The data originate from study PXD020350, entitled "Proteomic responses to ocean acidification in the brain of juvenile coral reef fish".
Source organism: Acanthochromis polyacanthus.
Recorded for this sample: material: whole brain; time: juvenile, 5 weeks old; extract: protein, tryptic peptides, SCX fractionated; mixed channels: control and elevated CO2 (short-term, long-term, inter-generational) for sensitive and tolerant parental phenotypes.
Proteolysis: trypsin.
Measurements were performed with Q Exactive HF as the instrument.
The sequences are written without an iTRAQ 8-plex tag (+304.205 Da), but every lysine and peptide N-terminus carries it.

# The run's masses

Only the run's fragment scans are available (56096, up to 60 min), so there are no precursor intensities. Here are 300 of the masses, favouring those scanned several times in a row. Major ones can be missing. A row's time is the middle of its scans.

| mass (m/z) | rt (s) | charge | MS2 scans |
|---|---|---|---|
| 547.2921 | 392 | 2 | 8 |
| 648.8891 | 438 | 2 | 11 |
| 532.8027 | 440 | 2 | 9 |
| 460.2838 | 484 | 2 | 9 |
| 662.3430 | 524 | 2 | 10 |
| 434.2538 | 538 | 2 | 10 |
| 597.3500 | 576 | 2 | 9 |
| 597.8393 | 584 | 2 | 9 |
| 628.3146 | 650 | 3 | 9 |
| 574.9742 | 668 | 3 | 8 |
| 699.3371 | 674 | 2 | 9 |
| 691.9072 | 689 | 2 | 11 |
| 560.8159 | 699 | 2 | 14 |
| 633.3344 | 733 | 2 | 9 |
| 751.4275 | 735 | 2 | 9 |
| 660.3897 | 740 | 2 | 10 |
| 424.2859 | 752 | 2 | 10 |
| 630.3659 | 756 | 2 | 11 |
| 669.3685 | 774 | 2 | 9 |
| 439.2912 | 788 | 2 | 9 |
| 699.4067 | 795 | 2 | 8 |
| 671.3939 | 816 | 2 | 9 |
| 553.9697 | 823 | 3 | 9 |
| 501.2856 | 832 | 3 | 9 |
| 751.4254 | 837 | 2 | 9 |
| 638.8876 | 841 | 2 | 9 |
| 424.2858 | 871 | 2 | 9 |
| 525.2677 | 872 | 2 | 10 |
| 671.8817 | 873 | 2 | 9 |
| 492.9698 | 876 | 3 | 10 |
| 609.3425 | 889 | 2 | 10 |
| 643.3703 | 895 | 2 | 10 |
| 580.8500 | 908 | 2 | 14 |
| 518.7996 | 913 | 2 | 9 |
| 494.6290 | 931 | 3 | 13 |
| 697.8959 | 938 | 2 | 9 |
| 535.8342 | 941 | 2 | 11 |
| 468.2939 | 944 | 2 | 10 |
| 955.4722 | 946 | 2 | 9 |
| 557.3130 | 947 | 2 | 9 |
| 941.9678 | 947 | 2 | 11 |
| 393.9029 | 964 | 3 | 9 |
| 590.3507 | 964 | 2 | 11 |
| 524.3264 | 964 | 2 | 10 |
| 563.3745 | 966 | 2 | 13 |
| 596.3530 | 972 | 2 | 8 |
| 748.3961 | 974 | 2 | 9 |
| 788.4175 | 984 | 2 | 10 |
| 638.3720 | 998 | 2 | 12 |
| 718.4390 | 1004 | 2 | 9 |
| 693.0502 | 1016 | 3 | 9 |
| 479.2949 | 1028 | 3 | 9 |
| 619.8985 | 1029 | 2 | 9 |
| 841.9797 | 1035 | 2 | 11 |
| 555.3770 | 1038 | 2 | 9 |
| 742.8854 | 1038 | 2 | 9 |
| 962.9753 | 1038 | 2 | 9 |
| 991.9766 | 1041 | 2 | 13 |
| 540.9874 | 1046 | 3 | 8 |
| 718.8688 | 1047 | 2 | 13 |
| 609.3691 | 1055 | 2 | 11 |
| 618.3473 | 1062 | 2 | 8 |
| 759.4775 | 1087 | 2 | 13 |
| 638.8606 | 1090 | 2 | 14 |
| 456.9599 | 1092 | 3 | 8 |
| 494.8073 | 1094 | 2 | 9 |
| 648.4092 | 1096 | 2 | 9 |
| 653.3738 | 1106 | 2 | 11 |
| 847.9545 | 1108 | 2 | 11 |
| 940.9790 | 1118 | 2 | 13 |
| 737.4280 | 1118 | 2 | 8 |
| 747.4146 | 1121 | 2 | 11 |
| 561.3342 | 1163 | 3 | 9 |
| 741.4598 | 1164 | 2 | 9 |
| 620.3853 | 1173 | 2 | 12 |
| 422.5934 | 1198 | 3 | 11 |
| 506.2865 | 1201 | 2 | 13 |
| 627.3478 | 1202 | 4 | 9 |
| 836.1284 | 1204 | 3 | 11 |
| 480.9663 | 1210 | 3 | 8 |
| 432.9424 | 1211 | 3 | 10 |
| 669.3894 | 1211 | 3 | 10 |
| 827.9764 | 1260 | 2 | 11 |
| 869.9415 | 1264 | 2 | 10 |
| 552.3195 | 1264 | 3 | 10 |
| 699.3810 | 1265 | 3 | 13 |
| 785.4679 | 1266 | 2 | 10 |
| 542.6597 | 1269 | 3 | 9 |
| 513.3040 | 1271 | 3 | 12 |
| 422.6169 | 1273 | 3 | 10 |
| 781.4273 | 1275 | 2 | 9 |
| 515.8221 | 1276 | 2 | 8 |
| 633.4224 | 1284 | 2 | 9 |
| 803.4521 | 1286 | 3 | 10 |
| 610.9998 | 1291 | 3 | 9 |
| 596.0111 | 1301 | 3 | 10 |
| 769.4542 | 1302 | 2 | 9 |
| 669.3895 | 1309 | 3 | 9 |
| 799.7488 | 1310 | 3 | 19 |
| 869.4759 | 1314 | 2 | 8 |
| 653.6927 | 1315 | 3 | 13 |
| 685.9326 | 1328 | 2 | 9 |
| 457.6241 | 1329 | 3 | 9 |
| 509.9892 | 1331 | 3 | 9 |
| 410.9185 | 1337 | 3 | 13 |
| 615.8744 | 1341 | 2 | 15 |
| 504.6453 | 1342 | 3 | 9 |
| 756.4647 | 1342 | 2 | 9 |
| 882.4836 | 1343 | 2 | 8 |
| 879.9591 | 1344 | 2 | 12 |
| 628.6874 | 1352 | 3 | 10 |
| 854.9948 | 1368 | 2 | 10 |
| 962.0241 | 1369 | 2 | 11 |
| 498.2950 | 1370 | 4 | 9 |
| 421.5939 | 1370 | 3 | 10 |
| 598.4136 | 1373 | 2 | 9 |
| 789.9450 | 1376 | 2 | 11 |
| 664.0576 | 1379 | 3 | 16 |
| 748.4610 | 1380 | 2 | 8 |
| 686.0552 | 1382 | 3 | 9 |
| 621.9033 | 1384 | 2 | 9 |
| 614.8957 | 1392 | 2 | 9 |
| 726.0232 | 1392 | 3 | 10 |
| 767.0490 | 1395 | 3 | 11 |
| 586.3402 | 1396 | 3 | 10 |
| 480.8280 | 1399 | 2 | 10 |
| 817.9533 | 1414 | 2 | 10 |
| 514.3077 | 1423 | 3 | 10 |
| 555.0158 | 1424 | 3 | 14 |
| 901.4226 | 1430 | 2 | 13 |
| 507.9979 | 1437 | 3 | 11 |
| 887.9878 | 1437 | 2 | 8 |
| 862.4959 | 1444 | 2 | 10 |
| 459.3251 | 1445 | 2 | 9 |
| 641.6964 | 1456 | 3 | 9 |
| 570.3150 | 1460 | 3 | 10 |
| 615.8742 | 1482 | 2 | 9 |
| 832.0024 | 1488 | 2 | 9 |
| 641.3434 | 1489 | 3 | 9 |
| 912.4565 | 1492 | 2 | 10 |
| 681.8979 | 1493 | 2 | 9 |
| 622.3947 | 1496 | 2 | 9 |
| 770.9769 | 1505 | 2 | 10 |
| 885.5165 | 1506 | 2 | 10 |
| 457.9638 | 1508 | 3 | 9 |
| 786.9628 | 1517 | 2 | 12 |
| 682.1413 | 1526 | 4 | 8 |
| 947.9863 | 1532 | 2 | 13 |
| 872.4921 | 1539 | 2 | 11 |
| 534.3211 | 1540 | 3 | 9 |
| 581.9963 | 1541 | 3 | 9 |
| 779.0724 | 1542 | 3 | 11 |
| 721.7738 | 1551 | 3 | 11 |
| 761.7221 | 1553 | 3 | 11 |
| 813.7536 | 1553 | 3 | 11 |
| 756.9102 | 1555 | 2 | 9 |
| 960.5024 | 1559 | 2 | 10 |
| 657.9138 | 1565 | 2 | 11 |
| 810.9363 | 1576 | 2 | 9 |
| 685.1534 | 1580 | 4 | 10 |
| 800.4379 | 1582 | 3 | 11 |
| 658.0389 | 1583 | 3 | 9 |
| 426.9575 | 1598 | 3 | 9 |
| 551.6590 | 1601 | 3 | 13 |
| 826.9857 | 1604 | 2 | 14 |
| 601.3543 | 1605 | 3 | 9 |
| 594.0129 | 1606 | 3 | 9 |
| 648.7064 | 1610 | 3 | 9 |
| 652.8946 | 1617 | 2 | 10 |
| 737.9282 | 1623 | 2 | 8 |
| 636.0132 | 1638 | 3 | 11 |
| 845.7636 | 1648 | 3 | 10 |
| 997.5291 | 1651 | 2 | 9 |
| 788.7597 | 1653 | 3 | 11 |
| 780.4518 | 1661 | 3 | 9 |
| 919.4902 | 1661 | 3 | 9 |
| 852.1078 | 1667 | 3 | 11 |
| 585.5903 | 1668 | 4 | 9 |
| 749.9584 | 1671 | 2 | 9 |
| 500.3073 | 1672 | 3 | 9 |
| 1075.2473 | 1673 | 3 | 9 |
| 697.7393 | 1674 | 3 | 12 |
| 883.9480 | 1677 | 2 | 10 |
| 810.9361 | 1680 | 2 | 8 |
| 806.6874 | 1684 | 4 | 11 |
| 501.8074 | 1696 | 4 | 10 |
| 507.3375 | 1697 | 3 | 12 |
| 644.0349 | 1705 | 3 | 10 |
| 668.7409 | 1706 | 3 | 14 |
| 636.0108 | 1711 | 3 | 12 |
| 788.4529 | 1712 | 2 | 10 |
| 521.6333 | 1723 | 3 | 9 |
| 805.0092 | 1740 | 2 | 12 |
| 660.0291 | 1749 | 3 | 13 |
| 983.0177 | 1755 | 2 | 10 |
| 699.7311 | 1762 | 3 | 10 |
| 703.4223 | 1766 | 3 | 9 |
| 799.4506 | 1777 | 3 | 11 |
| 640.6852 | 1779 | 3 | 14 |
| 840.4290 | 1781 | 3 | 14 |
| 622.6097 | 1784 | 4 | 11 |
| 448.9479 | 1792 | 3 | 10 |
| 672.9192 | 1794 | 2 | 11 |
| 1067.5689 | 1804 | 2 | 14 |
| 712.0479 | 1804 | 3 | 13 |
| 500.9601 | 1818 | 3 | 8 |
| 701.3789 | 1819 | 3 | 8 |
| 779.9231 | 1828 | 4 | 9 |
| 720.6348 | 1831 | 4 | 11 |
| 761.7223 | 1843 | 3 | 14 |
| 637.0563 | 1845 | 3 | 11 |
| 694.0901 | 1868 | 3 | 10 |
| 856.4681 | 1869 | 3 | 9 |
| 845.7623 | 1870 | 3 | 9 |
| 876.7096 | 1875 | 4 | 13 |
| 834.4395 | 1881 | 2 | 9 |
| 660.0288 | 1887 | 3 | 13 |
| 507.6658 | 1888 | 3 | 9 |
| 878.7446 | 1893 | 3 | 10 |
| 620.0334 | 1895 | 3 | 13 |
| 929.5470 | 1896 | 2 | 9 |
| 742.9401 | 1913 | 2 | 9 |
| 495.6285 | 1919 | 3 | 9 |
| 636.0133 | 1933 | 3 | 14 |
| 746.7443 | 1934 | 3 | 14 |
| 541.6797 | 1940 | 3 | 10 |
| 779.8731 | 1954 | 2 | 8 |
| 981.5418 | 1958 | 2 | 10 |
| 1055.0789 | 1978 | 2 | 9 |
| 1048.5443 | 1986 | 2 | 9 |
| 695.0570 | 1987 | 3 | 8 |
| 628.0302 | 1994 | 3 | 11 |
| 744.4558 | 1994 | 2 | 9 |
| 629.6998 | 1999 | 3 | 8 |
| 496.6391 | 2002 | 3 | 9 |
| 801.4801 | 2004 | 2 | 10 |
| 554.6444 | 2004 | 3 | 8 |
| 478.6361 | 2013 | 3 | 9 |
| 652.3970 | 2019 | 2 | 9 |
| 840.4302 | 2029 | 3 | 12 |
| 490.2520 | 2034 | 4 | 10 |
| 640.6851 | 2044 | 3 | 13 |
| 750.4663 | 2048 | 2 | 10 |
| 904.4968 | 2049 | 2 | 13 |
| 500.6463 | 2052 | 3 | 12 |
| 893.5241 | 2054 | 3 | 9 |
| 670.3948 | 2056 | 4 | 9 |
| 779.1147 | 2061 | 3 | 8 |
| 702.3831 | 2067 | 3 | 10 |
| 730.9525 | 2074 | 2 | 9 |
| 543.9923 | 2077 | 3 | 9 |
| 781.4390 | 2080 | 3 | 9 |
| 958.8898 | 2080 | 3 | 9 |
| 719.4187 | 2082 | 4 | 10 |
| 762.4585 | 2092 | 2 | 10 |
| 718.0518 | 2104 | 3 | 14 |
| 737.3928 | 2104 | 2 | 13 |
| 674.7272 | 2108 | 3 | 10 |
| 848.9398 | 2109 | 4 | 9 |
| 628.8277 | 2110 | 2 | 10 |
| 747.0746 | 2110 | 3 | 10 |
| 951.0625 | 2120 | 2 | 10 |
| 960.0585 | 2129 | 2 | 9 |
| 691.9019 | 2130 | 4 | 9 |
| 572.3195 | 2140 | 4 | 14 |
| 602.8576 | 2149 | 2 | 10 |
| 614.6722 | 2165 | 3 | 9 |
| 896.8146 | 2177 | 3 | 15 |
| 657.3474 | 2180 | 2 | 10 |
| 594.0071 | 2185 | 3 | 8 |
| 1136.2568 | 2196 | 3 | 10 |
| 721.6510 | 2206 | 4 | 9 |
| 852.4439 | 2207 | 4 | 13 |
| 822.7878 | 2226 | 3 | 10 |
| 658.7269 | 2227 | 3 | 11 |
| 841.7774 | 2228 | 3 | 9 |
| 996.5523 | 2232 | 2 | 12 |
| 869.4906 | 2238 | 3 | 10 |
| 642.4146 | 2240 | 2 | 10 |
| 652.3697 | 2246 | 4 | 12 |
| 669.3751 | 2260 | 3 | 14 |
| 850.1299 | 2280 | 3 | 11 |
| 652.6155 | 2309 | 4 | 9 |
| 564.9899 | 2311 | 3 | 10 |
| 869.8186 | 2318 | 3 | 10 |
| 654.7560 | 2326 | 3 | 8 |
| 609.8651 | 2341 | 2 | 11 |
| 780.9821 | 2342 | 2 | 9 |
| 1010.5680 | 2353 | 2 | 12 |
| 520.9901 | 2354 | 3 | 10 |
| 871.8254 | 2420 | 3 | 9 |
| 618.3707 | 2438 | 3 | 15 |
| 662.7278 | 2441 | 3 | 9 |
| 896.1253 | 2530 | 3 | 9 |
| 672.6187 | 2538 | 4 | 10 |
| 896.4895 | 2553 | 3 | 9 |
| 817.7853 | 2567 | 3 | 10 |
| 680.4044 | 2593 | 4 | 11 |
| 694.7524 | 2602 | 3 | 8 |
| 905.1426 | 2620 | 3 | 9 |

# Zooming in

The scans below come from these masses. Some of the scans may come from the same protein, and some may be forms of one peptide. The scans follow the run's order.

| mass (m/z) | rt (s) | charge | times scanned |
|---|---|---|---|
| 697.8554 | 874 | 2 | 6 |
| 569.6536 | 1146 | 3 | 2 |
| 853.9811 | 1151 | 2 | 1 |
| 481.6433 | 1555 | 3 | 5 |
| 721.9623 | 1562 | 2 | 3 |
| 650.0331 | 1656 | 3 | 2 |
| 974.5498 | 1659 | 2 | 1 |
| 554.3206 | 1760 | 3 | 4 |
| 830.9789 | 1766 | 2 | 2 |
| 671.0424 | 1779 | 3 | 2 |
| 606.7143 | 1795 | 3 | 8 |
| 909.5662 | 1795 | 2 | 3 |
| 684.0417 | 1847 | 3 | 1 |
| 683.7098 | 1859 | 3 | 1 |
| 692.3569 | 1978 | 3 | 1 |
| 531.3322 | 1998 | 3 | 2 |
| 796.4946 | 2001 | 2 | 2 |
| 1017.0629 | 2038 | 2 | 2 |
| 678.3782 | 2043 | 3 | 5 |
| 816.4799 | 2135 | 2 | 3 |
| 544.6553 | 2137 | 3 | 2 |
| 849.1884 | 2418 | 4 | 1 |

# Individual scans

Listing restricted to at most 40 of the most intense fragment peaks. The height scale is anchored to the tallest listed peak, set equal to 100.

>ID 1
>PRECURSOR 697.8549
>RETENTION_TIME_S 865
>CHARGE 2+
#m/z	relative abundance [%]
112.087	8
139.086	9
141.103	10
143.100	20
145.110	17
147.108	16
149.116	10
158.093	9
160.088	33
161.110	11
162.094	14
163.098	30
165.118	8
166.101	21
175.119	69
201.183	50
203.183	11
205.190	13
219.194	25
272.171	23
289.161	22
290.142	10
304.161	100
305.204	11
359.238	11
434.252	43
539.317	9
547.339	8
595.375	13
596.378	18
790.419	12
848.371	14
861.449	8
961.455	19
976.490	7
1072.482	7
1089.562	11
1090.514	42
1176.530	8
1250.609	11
Best match: ELGGEVSDER
Estimated confidence: firm
Other candidates: none
Peak assignments: y2 304.161, y1 175.119, b1 434.252, y9 961.455, y8 848.371, b5 790.419, y1-17 158.093, R-17 immonium 112.087, b2 547.339

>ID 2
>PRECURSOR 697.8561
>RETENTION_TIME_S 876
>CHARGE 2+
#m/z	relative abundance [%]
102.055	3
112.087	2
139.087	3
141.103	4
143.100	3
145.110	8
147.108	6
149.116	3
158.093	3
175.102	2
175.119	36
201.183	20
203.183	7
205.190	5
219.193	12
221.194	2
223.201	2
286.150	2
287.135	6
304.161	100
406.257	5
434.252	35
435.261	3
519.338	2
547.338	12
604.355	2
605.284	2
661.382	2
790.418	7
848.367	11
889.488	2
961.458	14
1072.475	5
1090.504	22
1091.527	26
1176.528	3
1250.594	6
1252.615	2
Same precursor as scan 1 and at about the same time. The peaks in common include scan 1's b1, b2, b5, y1, y2, y8 and y9.
Best match: ELGGEVSDER
Estimated confidence: firm
Other candidates: none
Peak assignments: y2 304.161, y1 175.119, b1 434.252, b8 1091.527, y9 961.458, b2 547.338, y8 848.367, b5 790.418, y2-17 287.135, a1 406.257, y1-17 158.093, E immonium 102.055, a2 519.338, y2-18 286.150, b6 889.488, b3 604.355, b4 661.382, R-17 immonium 112.087, y5 605.284

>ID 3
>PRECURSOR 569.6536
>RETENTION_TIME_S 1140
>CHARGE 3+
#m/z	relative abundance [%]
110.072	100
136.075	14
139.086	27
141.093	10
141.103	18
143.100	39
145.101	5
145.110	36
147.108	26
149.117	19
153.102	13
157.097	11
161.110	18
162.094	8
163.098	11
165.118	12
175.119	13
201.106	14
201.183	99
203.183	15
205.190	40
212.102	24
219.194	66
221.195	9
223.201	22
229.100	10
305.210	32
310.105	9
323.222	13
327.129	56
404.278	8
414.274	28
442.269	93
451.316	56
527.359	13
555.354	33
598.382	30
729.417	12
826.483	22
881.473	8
Best match: HLPNDPMFK
Estimated confidence: firm
Other candidates: none
Peak assignments: H immonium 110.072, b1 442.269, PND internal 327.129, y1 451.316, b2 555.354, intact tag 305.210, y2 598.382, a1 414.274, y4 826.483, a2 527.359, y3 729.417, b5 881.473

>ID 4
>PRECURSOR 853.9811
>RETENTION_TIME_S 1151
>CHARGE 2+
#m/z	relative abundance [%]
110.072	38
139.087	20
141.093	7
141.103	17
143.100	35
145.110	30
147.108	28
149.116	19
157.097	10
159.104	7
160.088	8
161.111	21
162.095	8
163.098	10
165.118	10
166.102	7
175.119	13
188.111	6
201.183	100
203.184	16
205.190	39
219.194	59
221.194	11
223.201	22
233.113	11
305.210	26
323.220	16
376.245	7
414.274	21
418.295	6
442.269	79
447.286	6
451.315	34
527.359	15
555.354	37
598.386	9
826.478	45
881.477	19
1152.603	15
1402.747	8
The same neutral mass as scan 3, at another charge and at about the same time. Recurring here: scan 3's b1, b2, b5, y1, y2 and y4.
Best match: HLPNDPMFK
Estimated confidence: firm
Other candidates: none
Peak assignments: b1 442.269, y4 826.478, H immonium 110.072, b2 555.354, y1 451.315, intact tag 305.210, a1 414.274, b5 881.477, a2 527.359, y7 1152.603, y2 598.386

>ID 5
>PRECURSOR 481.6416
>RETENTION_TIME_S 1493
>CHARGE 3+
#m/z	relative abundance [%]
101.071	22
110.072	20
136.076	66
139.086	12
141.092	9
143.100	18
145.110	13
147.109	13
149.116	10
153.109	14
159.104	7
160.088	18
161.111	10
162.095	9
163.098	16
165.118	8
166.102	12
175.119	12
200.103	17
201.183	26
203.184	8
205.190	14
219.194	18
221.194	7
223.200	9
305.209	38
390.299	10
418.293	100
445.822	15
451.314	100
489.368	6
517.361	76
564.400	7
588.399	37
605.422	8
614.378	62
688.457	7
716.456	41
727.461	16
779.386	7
Best match: LVAQLYK
Estimated confidence: firm
Other candidates: none
Peak assignments: y1 451.314, b1 418.293, b2 517.361, Y immonium 136.076, y2 614.378, b4 716.456, intact tag 305.209, b3 588.399, Q immonium 101.071, AQ internal 200.103, y3 727.461, a1 390.299, a4 688.457, a2 489.368

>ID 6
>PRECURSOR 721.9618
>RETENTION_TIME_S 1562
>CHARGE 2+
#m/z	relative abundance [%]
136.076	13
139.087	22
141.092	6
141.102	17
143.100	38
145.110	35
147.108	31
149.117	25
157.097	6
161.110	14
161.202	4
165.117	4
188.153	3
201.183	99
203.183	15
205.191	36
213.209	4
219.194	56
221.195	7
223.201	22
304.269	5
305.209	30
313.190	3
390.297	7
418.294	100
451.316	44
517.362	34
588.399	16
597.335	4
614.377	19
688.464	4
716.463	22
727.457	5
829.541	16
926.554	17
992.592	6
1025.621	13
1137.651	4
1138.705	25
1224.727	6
Same neutral mass as scan 5, in a different charge state. Recurring here: scan 5's b1, b2, b3, b4, y1, y2 and y3.
Best match: LVAQLYK
Estimated confidence: firm
Other candidates: none
Peak assignments: b1 418.294, y1 451.316, b2 517.362, intact tag 305.209, b4 716.463, y2 614.377, y5 926.554, b5 829.541, b3 588.399, y6 1025.621, Y immonium 136.076, a1 390.297, b6 992.592, y3 727.457, a4 688.464

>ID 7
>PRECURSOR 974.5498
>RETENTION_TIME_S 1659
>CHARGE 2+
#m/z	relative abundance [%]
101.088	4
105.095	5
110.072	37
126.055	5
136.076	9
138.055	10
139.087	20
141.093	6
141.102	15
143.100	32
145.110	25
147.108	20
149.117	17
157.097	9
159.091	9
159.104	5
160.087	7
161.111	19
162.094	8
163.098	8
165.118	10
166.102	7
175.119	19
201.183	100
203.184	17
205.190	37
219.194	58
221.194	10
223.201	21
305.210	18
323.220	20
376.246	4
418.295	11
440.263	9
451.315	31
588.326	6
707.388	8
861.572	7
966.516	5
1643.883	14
Best match: MRDYIWNTLK
Estimated confidence: tentative
Other candidates: none
Peak assignments: y1 451.315, intact tag 305.210, Y immonium 136.076, W immonium 159.091, b3 707.388, b5-17 966.516

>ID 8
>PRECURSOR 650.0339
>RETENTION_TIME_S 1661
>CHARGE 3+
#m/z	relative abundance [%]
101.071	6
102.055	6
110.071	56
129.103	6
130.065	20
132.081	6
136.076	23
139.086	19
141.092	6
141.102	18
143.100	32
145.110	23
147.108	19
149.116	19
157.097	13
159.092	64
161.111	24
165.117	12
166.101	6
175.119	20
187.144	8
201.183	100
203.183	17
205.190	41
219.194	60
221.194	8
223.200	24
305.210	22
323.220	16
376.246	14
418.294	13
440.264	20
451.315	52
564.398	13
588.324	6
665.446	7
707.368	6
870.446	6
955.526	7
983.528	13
Best match: MRDYIWNTLK
Estimated confidence: firm
Other candidates: none
Peak assignments: W immonium 159.092, y1 451.315, Y immonium 136.076, intact tag 305.210, y2 564.398, b5 983.528, y3 665.446, a5 955.526, b3 707.368, b4 870.446

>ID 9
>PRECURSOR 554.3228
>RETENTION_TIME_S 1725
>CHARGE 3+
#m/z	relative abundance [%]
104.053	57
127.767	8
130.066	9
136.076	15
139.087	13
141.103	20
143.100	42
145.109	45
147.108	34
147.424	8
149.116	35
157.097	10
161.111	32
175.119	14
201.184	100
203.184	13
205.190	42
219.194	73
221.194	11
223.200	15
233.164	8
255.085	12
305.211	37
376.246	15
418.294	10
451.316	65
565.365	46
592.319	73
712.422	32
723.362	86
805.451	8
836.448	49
Best match: ASEMLLFNK
Estimated confidence: firm
Other candidates: none
Peak assignments: b4 723.362, b3 592.319, y1 451.316, M immonium 104.053, b5 836.448, y2 565.365, intact tag 305.211, y3 712.422, b1 376.246

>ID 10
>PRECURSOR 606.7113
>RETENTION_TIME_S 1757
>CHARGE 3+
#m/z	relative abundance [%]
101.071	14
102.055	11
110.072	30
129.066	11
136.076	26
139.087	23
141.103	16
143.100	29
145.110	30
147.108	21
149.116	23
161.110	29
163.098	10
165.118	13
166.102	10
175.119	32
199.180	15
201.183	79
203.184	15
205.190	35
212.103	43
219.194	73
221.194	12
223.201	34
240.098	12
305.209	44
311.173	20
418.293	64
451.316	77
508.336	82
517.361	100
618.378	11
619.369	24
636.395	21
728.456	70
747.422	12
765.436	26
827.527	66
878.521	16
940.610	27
Best match: IVPNVLLEQGK
Estimated confidence: firm
Other candidates: none
Peak assignments: b2 517.361, y2 508.336, y1 451.316, b4 728.456, b5 827.527, b1 418.293, intact tag 305.209, PN internal 212.103, b6 940.610, y4 765.436, y3-17 619.369, y3 636.395, y5 878.521, Q immonium 101.071, y4-18 747.422, E immonium 102.055

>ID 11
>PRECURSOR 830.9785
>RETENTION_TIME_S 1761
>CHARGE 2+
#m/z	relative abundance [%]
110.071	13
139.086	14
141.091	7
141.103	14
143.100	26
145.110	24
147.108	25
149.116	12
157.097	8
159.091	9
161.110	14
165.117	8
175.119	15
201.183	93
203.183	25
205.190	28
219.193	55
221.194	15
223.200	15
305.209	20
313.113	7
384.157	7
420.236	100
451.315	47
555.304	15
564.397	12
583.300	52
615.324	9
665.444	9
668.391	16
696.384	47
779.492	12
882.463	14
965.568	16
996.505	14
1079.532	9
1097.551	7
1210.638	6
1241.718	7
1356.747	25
Relative to scan 8, this peptide measures about 287.14 Da lighter. The peaks in common include scan 8's y1, y2 and y3. Moved by the same mass: scan 8's b3 to 420.236 (b1 here), b4 to 583.300 (b2 here), b5 to 696.384 (b3 here).
Best match: DYIWNTLK
Estimated confidence: firm
Other candidates: none
Peak assignments: b1 420.236, b2 583.300, b3 696.384, y1 451.315, intact tag 305.209, y5 965.568, a3 668.391, a2 555.304, b4 882.463, b5 996.505, y4 779.492, y2 564.397, b6-18 1079.532, y3 665.444, W immonium 159.091, y7 1241.718, b6 1097.551, b7 1210.638

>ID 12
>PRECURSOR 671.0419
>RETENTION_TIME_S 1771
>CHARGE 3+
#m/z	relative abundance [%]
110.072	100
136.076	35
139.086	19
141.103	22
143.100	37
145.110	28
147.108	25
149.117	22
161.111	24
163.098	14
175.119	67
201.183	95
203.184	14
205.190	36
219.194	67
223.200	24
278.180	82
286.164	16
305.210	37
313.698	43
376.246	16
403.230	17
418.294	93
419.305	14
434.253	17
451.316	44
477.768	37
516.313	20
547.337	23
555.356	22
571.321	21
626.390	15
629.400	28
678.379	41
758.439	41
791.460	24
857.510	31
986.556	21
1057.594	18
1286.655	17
Best match: LHAVNDAEVELLVER
Estimated confidence: firm
Other candidates: none
Peak assignments: H immonium 110.072, b1 418.294, b2^2 278.180, y1 175.119, b3^2 313.698, y6 758.439, b6^2 477.768, intact tag 305.210, y7 857.510, y5 629.400, b2 555.356, y8 986.556, y4 516.313, y9 1057.594, y11 1286.655, y3 403.230, b3 626.390

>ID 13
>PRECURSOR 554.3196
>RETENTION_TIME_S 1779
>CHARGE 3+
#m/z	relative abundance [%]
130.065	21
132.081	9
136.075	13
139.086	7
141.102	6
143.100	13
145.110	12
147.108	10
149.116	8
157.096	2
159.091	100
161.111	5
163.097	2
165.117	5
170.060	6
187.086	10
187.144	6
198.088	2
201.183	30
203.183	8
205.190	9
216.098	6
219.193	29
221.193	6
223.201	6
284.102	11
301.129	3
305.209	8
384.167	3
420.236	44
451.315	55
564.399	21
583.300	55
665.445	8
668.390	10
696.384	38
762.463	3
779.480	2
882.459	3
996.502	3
Same neutral mass as scan 11, at another charge and at about the same time. Shared peaks include scan 11's b2, b3, b4, b5, y1, y2, y3 and y4.
Best match: DYIWNTLK
Estimated confidence: firm
Other candidates: none
Peak assignments: W immonium 159.091, y1 451.315, b2 583.300, b1 420.236, b3 696.384, y2 564.399, Y immonium 136.075, a3 668.390, intact tag 305.209, y3 665.445, NT internal 216.098, b4 882.459, WN internal 301.129, b5 996.502, y4-17 762.463, NT-18 internal 198.088, y4 779.480

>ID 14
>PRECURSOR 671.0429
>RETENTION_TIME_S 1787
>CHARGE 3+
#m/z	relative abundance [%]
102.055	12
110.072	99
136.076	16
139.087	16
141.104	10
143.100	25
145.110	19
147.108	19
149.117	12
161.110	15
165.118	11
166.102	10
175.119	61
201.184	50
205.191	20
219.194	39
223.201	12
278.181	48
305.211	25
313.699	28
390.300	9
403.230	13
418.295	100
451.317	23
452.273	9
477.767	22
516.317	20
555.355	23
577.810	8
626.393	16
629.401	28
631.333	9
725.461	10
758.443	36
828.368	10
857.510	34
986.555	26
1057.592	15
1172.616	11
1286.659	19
The same precursor as scan 12 and at about the same time. The peaks in common include scan 12's y3, y4, y5, y6, y7, y8, y9 and y11.
Best match: LHAVNDAEVELLVER
Estimated confidence: firm
Other candidates: none
Peak assignments: b1 418.295, H immonium 110.072, y1 175.119, b2^2 278.181, y6 758.443, y7 857.510, y5 629.401, b3^2 313.699, y8 986.555, intact tag 305.211, b2 555.355, b6^2 477.767, y4 516.317, y11 1286.659, b3 626.393, y9 1057.592, y3 403.230, E immonium 102.055, y10 1172.616, b4 725.461, a1 390.300, b8^2 577.810

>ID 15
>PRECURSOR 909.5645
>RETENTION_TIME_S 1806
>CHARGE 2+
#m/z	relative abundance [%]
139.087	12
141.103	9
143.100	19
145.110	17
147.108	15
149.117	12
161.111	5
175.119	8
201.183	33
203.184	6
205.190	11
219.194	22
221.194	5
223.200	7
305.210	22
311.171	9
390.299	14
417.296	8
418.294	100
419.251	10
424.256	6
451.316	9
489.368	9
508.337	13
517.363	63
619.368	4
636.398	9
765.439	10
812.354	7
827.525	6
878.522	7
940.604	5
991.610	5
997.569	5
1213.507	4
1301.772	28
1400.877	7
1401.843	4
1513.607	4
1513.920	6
The same neutral mass as scan 10, at another charge. Shared peaks include scan 10's b2, b5, b6, y1, y2, y3, y4 and y5.
Best match: IVPNVLLEQGK
Estimated confidence: firm
Other candidates: none
Peak assignments: b1 418.294, b2 517.363, y9 1301.772, intact tag 305.210, a1 390.299, y2 508.337, y4 765.439, VPN internal 311.171, y1 451.316, a2 489.368, y3 636.398, y5 878.522, b5 827.525, PNVL internal 424.256, b6 940.604, y6 991.610, y3-17 619.368

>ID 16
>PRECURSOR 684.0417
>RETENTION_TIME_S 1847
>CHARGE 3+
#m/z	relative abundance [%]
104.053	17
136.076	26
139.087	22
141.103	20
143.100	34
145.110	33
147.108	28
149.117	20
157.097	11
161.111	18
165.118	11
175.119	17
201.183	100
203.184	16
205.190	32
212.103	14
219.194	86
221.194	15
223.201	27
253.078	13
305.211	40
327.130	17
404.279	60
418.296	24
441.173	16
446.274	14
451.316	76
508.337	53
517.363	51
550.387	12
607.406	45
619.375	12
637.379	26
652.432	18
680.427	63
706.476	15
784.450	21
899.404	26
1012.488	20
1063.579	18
Best match: SM[Oxidation]STDGLMSLVGVK at M+1
Estimated confidence: good
Other candidates: none
Peak assignments: y1 451.316, y3 607.406, intact tag 305.211, b6 899.404, b7 1012.488, M immonium 104.053, y4 706.476, y2 550.387

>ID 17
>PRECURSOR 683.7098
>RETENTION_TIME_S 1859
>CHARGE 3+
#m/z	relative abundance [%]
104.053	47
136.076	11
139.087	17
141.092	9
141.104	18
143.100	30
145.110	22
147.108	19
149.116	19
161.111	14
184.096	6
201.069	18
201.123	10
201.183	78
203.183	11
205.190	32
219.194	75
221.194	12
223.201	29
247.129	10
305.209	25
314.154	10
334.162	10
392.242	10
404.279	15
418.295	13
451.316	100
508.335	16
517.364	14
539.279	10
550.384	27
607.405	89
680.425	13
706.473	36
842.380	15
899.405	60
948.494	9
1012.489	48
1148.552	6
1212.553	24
Best match: SM[Oxidation]STDGLMSLVGVK
Estimated confidence: firm
Other candidates: none
Peak assignments: y1 451.316, y3 607.405, b6 899.405, b7 1012.489, M immonium 104.053, y4 706.473, y2 550.384, intact tag 305.209, b9-18 1212.553, b5 842.380, SL internal 201.123, b1 392.242, b2 539.279, b7-64 948.494

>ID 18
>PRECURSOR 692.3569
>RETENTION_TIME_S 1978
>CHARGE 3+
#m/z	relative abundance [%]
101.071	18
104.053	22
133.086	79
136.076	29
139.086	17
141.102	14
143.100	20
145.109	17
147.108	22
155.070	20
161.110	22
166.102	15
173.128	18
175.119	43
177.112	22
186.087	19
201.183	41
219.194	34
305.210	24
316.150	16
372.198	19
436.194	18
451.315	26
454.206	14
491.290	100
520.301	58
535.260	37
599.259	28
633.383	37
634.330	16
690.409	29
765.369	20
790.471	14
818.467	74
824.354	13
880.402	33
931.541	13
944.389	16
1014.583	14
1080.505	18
Best match: TNIGQITVDMVYGGM[Oxidation]R
Estimated confidence: firm
Other candidates: none
Peak assignments: b5 818.467, b2 520.301, y1 175.119, b3 633.383, y5-64 535.260, b4 690.409, Y immonium 136.076, y5 599.259, intact tag 305.210, M immonium 104.053, y7-64 765.369, y4-64 372.198, y10-64 1080.505, y4 436.194, Q immonium 101.071, y6-64 634.330, TVD internal 316.150, y8 944.389, b7-18 1014.583, a5 790.471, b6 931.541

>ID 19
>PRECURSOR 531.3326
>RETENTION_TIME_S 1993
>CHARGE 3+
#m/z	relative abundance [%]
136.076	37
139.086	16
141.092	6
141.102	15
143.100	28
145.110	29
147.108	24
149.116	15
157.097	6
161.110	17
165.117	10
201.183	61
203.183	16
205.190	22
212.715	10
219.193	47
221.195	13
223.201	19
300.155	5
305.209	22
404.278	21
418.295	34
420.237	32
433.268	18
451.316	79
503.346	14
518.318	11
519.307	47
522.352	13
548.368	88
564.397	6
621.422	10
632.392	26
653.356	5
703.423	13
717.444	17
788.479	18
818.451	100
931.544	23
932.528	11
Best match: DVLADLIPK
Estimated confidence: firm
Other candidates: none
Peak assignments: b5 818.451, y2 548.368, y1 451.316, b2 519.307, b1 420.237, b3 632.392, b6 931.544, intact tag 305.209, b4 703.423, LAD internal 300.155

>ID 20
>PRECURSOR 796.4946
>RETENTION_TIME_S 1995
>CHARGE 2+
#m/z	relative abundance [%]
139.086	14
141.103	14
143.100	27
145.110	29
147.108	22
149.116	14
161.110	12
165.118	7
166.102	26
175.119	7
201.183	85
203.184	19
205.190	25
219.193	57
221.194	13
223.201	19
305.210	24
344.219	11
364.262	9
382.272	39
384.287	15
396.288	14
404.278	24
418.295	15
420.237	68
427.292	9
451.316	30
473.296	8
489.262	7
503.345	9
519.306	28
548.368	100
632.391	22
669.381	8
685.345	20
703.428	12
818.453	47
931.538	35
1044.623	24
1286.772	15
The same neutral mass as scan 19, in a different charge state and at about the same time. Recurring here: that scan's b1, b2, b3, b4, b5, b6, y1 and y2.
Best match: DVLADLIPK
Estimated confidence: firm
Other candidates: none
Peak assignments: y2 548.368, b1 420.237, b5 818.453, b6 931.538, y1 451.316, b2 519.306, intact tag 305.210, b7 1044.623, b3 632.391, b4 703.428

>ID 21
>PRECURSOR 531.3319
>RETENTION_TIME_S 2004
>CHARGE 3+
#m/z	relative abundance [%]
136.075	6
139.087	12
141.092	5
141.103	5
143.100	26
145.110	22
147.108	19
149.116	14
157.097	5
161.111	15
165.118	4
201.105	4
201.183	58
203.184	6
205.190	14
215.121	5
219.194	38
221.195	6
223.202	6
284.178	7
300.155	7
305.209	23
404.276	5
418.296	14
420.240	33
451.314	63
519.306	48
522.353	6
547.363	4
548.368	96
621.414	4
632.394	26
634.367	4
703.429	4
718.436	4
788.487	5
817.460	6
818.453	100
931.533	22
The same neutral mass as scan 20, in a different charge state and at about the same time. The peaks in common include that scan's b1, b2, b3, b4, b5, b6, y1 and y2.
Best match: DVLADLIPK
Estimated confidence: firm
Other candidates: none
Peak assignments: b5 818.453, y2 548.368, y1 451.314, b2 519.306, b1 420.240, b3 632.394, intact tag 305.209, b6 931.533, LAD internal 300.155, b4 703.429

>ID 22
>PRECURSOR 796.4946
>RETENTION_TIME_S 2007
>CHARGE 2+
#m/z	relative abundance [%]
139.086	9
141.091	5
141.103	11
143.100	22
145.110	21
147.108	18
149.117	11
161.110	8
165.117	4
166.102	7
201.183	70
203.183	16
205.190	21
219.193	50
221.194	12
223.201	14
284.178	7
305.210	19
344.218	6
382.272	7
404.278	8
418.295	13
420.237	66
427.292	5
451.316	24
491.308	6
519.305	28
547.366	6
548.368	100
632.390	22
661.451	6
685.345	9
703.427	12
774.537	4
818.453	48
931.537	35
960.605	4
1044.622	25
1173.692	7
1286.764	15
The same precursor as scan 20 and at about the same time. The peaks in common include scan 20's b2, b3, b4, b5, b6, b7, y1 and y2.
Best match: DVLADLIPK
Estimated confidence: firm
Other candidates: none
Peak assignments: y2 548.368, b1 420.237, b5 818.453, b6 931.537, b2 519.305, b7 1044.622, y1 451.316, b3 632.390, intact tag 305.210, b4 703.427, y3 661.451, a2 491.308, y4 774.537, y6 960.605

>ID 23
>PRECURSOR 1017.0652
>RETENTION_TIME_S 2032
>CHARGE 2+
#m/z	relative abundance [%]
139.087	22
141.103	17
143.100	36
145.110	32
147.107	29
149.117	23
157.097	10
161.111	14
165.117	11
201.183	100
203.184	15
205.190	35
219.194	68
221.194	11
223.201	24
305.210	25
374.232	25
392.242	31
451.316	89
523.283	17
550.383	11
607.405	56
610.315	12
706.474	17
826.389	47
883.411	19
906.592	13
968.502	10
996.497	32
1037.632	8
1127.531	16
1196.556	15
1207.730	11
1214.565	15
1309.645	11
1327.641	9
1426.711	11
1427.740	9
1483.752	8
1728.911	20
Compared with scan 17, the neutral mass is about 15.99 Da lighter. The peaks in common include scan 17's b1, y1, y2, y3 and y4. Moved by the same mass: scan 17's b2 to 523.283, b5 to 826.389, b6 to 883.411, b7 to 996.497.
Best match: SMSTDGLMSLVGVK
Estimated confidence: firm
Other candidates: none
Peak assignments: y1 451.316, y3 607.405, b5 826.389, b7 996.497, b1 392.242, intact tag 305.210, b6 883.411, y4 706.474, b2 523.283, b8 1127.531, b9 1214.565, b9-18 1196.556, y6 906.592, b3 610.315, b11 1426.711, y2 550.383, b10-18 1309.645, y9 1207.730, VG internal 157.097, a7 968.502, b10 1327.641, b12 1483.752, y7 1037.632

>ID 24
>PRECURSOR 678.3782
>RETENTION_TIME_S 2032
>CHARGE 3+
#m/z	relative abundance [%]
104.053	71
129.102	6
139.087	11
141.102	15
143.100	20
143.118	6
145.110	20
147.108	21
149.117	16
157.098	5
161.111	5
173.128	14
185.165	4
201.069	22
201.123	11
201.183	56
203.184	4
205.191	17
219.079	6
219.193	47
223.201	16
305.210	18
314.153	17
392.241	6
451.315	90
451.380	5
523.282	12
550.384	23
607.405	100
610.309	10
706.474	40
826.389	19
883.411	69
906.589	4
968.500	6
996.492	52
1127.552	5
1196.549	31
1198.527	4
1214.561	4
The same neutral mass as scan 23, at another charge and at about the same time. Shared peaks include that scan's b6, b7, b9, y1, y2, y3, y4 and y6.
Best match: SMSTDGLMSLVGVK
Estimated confidence: firm
Other candidates: none
Peak assignments: y3 607.405, y1 451.315, M immonium 104.053, b6 883.411, b7 996.492, y4 706.474, b9-18 1196.549, y2 550.384, MS-18 internal 201.069, b5 826.389, intact tag 305.210, SL-28 internal 173.128, b2 523.282, SL internal 201.123, b3 610.309, VG-28 internal 129.102, a7 968.500, b1 392.241, MS internal 219.079, VG internal 157.098, b9 1214.561, y6 906.589

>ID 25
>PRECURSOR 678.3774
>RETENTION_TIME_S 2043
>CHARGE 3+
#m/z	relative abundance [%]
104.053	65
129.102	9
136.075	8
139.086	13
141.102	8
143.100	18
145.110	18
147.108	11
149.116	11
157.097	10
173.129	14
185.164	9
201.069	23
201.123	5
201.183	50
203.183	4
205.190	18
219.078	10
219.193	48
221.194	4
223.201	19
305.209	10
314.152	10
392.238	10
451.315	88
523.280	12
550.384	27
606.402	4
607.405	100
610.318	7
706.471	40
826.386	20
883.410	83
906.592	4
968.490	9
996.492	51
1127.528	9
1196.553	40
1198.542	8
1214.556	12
Same precursor as scan 24 and at about the same time. The peaks in common include that scan's b6, b7, b9, y1, y2, y3, y4 and y6.
Best match: SMSTDGLMSLVGVK
Estimated confidence: firm
Other candidates: none
Peak assignments: y3 607.405, y1 451.315, b6 883.410, M immonium 104.053, b7 996.492, y4 706.471, b9-18 1196.553, y2 550.384, MS-18 internal 201.069, b5 826.386, SL-28 internal 173.129, b2 523.280, b9 1214.556, intact tag 305.209, b1 392.238, MS internal 219.078, VG internal 157.097, a7 968.490, b8 1127.528, VG-28 internal 129.102, b3 610.318, SL internal 201.123, y6 906.592

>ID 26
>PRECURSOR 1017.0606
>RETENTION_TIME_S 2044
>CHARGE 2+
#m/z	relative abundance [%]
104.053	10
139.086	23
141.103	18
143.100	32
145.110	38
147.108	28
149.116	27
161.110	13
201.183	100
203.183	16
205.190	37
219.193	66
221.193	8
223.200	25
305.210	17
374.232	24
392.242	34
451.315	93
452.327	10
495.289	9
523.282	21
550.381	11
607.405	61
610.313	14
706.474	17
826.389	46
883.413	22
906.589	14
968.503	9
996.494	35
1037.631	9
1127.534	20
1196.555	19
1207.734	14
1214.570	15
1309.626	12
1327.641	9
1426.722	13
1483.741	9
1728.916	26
The same neutral mass as scan 25, at another charge and at about the same time. The peaks in common include that scan's b7, b8, b9, y1, y2, y3, y4 and y6.
Best match: SMSTDGLMSLVGVK
Estimated confidence: firm
Other candidates: none
Peak assignments: y1 451.315, y3 607.405, b5 826.389, b7 996.494, b1 392.242, b6 883.413, b2 523.282, b8 1127.534, b9-18 1196.555, intact tag 305.210, y4 706.474, b9 1214.570, y9 1207.734, b3 610.313, y6 906.589, b11 1426.722, b10-18 1309.626, y2 550.381, M immonium 104.053, b10 1327.641, b12 1483.741, a7 968.503, a2 495.289, y7 1037.631

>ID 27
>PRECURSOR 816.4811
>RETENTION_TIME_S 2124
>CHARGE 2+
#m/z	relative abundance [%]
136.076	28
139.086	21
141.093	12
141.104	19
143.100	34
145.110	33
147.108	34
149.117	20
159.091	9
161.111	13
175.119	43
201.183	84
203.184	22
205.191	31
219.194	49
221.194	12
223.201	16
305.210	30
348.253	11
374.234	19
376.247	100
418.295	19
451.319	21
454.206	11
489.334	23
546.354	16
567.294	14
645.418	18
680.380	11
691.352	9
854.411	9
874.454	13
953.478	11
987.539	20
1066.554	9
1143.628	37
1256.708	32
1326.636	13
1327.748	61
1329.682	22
Best match: ALGVLAQQVWSR
Estimated confidence: firm
Other candidates: none
Peak assignments: b1 376.247, y1 175.119, y10 1143.628, y11 1256.708, intact tag 305.210, b2 489.334, y8 987.539, b4 645.418, b3 546.354, y7 874.454, a1 348.253, W immonium 159.091

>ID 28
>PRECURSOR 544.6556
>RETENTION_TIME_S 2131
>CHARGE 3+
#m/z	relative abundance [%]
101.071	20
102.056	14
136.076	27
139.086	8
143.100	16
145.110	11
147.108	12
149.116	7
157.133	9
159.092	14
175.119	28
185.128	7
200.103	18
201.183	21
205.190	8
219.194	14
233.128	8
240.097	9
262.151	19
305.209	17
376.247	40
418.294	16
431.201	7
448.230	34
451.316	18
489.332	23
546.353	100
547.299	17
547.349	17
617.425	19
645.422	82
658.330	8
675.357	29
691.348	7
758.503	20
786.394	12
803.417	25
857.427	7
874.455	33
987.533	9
Same neutral mass as scan 27, in a different charge state and at about the same time. Shared peaks include scan 27's b1, b2, b3, b4, y1, y7 and y8.
Best match: ALGVLAQQVWSR
Estimated confidence: firm
Other candidates: none
Peak assignments: b3 546.353, b4 645.422, b1 376.247, y3 448.230, y7 874.455, y5 675.357, y1 175.119, y6 803.417, b2 489.332, b5 758.503, Q immonium 101.071, a4 617.425, y2 262.151, AQ internal 200.103, intact tag 305.209, y4 547.299, W immonium 159.092, y6-17 786.394, y8 987.533, LA-28 internal 157.133, y5-17 658.330, y7-17 857.427, y3-17 431.201, LA internal 185.128

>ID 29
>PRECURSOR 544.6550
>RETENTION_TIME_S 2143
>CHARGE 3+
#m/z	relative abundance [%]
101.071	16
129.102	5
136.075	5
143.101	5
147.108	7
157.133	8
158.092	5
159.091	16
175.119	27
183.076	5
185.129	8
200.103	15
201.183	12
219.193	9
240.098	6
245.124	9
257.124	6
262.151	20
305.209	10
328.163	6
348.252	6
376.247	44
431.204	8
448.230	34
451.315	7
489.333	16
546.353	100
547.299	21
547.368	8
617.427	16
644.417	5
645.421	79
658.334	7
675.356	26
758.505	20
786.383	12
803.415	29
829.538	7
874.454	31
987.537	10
The same precursor as scan 28 and at about the same time. Recurring here: scan 28's y1, y2, y3, y4, y5, y6, y7 and y8.
Best match: ALGVLAQQVWSR
Estimated confidence: firm
Other candidates: none
Peak assignments: b3 546.353, b4 645.421, b1 376.247, y3 448.230, y7 874.454, y6 803.415, y1 175.119, y5 675.356, y4 547.299, y2 262.151, b5 758.505, a4 617.427, Q immonium 101.071, b2 489.333, W immonium 159.091, AQ internal 200.103, y6-17 786.383, y8 987.537, y2-17 245.124, LA internal 185.129, LA-28 internal 157.133, y3-17 431.204, b6 829.538, y5-17 658.334, a1 348.252, QQ internal 257.124, AQQ internal 328.163, y1-17 158.092

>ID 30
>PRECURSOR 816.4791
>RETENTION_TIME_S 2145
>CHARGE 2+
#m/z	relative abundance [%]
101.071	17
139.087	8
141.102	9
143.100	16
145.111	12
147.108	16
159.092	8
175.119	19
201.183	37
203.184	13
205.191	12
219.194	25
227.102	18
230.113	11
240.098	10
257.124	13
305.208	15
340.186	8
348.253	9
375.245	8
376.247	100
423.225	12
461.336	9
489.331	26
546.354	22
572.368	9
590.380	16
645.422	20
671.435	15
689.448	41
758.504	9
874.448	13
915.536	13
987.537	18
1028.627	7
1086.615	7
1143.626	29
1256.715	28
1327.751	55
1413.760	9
Same neutral mass as scan 29, in a different charge state and at about the same time. The peaks in common include that scan's b1, b2, b3, b4, b5, y1, y7 and y8.
Best match: ALGVLAQQVWSR
Estimated confidence: firm
Other candidates: none
Peak assignments: b1 376.247, y10 1143.626, y11 1256.715, b2 489.331, b3 546.354, b4 645.422, y1 175.119, y8 987.537, Q immonium 101.071, QQ internal 257.124, y7 874.448, a1 348.253, a2 461.336, b5 758.504, W immonium 159.092, y9 1086.615

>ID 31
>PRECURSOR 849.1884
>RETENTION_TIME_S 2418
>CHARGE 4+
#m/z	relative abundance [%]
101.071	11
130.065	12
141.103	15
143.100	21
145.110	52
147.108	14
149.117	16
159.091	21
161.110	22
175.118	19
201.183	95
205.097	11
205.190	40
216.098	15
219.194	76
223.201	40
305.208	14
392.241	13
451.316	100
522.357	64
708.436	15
Best match: none found

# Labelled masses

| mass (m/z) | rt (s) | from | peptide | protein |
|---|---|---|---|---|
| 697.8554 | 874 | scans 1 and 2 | ELGGEVSDER | Citrate synthase (A0A3Q1FPA7) |
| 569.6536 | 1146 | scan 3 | HLPNDPMFK | Citrate synthase (A0A3Q1FPA7) |
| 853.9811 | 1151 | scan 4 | HLPNDPMFK | Citrate synthase (A0A3Q1FPA7) |
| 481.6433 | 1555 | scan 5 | LVAQLYK | Citrate synthase (A0A3Q1FPA7) |
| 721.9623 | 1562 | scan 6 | LVAQLYK | Citrate synthase (A0A3Q1FPA7) |
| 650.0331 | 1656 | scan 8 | MRDYIWNTLK | Citrate synthase (A0A3Q1FPA7) |
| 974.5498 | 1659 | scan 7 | MRDYIWNTLK (uncertain) | Citrate synthase (A0A3Q1FPA7), if the peptide is right |
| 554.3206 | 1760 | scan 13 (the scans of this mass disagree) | DYIWNTLK | Citrate synthase (A0A3Q1FPA7) |
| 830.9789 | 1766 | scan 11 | DYIWNTLK | Citrate synthase (A0A3Q1FPA7) |
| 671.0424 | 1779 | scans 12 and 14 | LHAVNDAEVELLVER | Enoyl-CoA delta isomerase 2 (A0A3Q1EFY3) |
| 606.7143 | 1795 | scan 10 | IVPNVLLEQGK | Citrate synthase (A0A3Q1FPA7) |
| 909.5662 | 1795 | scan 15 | IVPNVLLEQGK | Citrate synthase (A0A3Q1FPA7) |
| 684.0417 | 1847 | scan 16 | SM[Oxidation]STDGLMSLVGVK at M+1 | Citrate synthase (A0A3Q1FPA7) |
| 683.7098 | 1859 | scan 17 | SM[Oxidation]STDGLMSLVGVK | Citrate synthase (A0A3Q1FPA7) |
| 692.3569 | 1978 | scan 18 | TNIGQITVDMVYGGM[Oxidation]R | Citrate synthase (A0A3Q1FPA7) |
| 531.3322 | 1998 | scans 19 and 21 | DVLADLIPK | Citrate synthase (A0A3Q1FPA7) |
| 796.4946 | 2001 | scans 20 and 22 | DVLADLIPK | Citrate synthase (A0A3Q1FPA7) |
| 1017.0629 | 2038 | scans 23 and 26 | SMSTDGLMSLVGVK | Citrate synthase (A0A3Q1FPA7) |
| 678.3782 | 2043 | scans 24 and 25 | SMSTDGLMSLVGVK | Citrate synthase (A0A3Q1FPA7) |
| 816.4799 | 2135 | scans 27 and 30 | ALGVLAQQVWSR | Citrate synthase (A0A3Q1FPA7) |
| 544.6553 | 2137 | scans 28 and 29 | ALGVLAQQVWSR | Citrate synthase (A0A3Q1FPA7) |
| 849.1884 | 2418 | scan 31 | not assigned | - |

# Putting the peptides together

- Scans 1, 2, 3, 4, 5, 6, 8, 10, 11, 13, 15, 16, 17, 18, 19, 20, 21, 22, 23, 24, 25, 26, 27, 28, 29 and 30: 10 peptides of Citrate synthase (A0A3Q1FPA7). These scans cover residues 54-62, 77-92, 337-356, 386-412, 448-459 and 470-483 of its 485 residues. Scan 7 may belong here too.
- Scans 9, 12 and 14: 2 peptides of Enoyl-CoA delta isomerase 2 (A0A3Q1EFY3). These scans cover residues 308-316 and 372-386 of its 406 residues.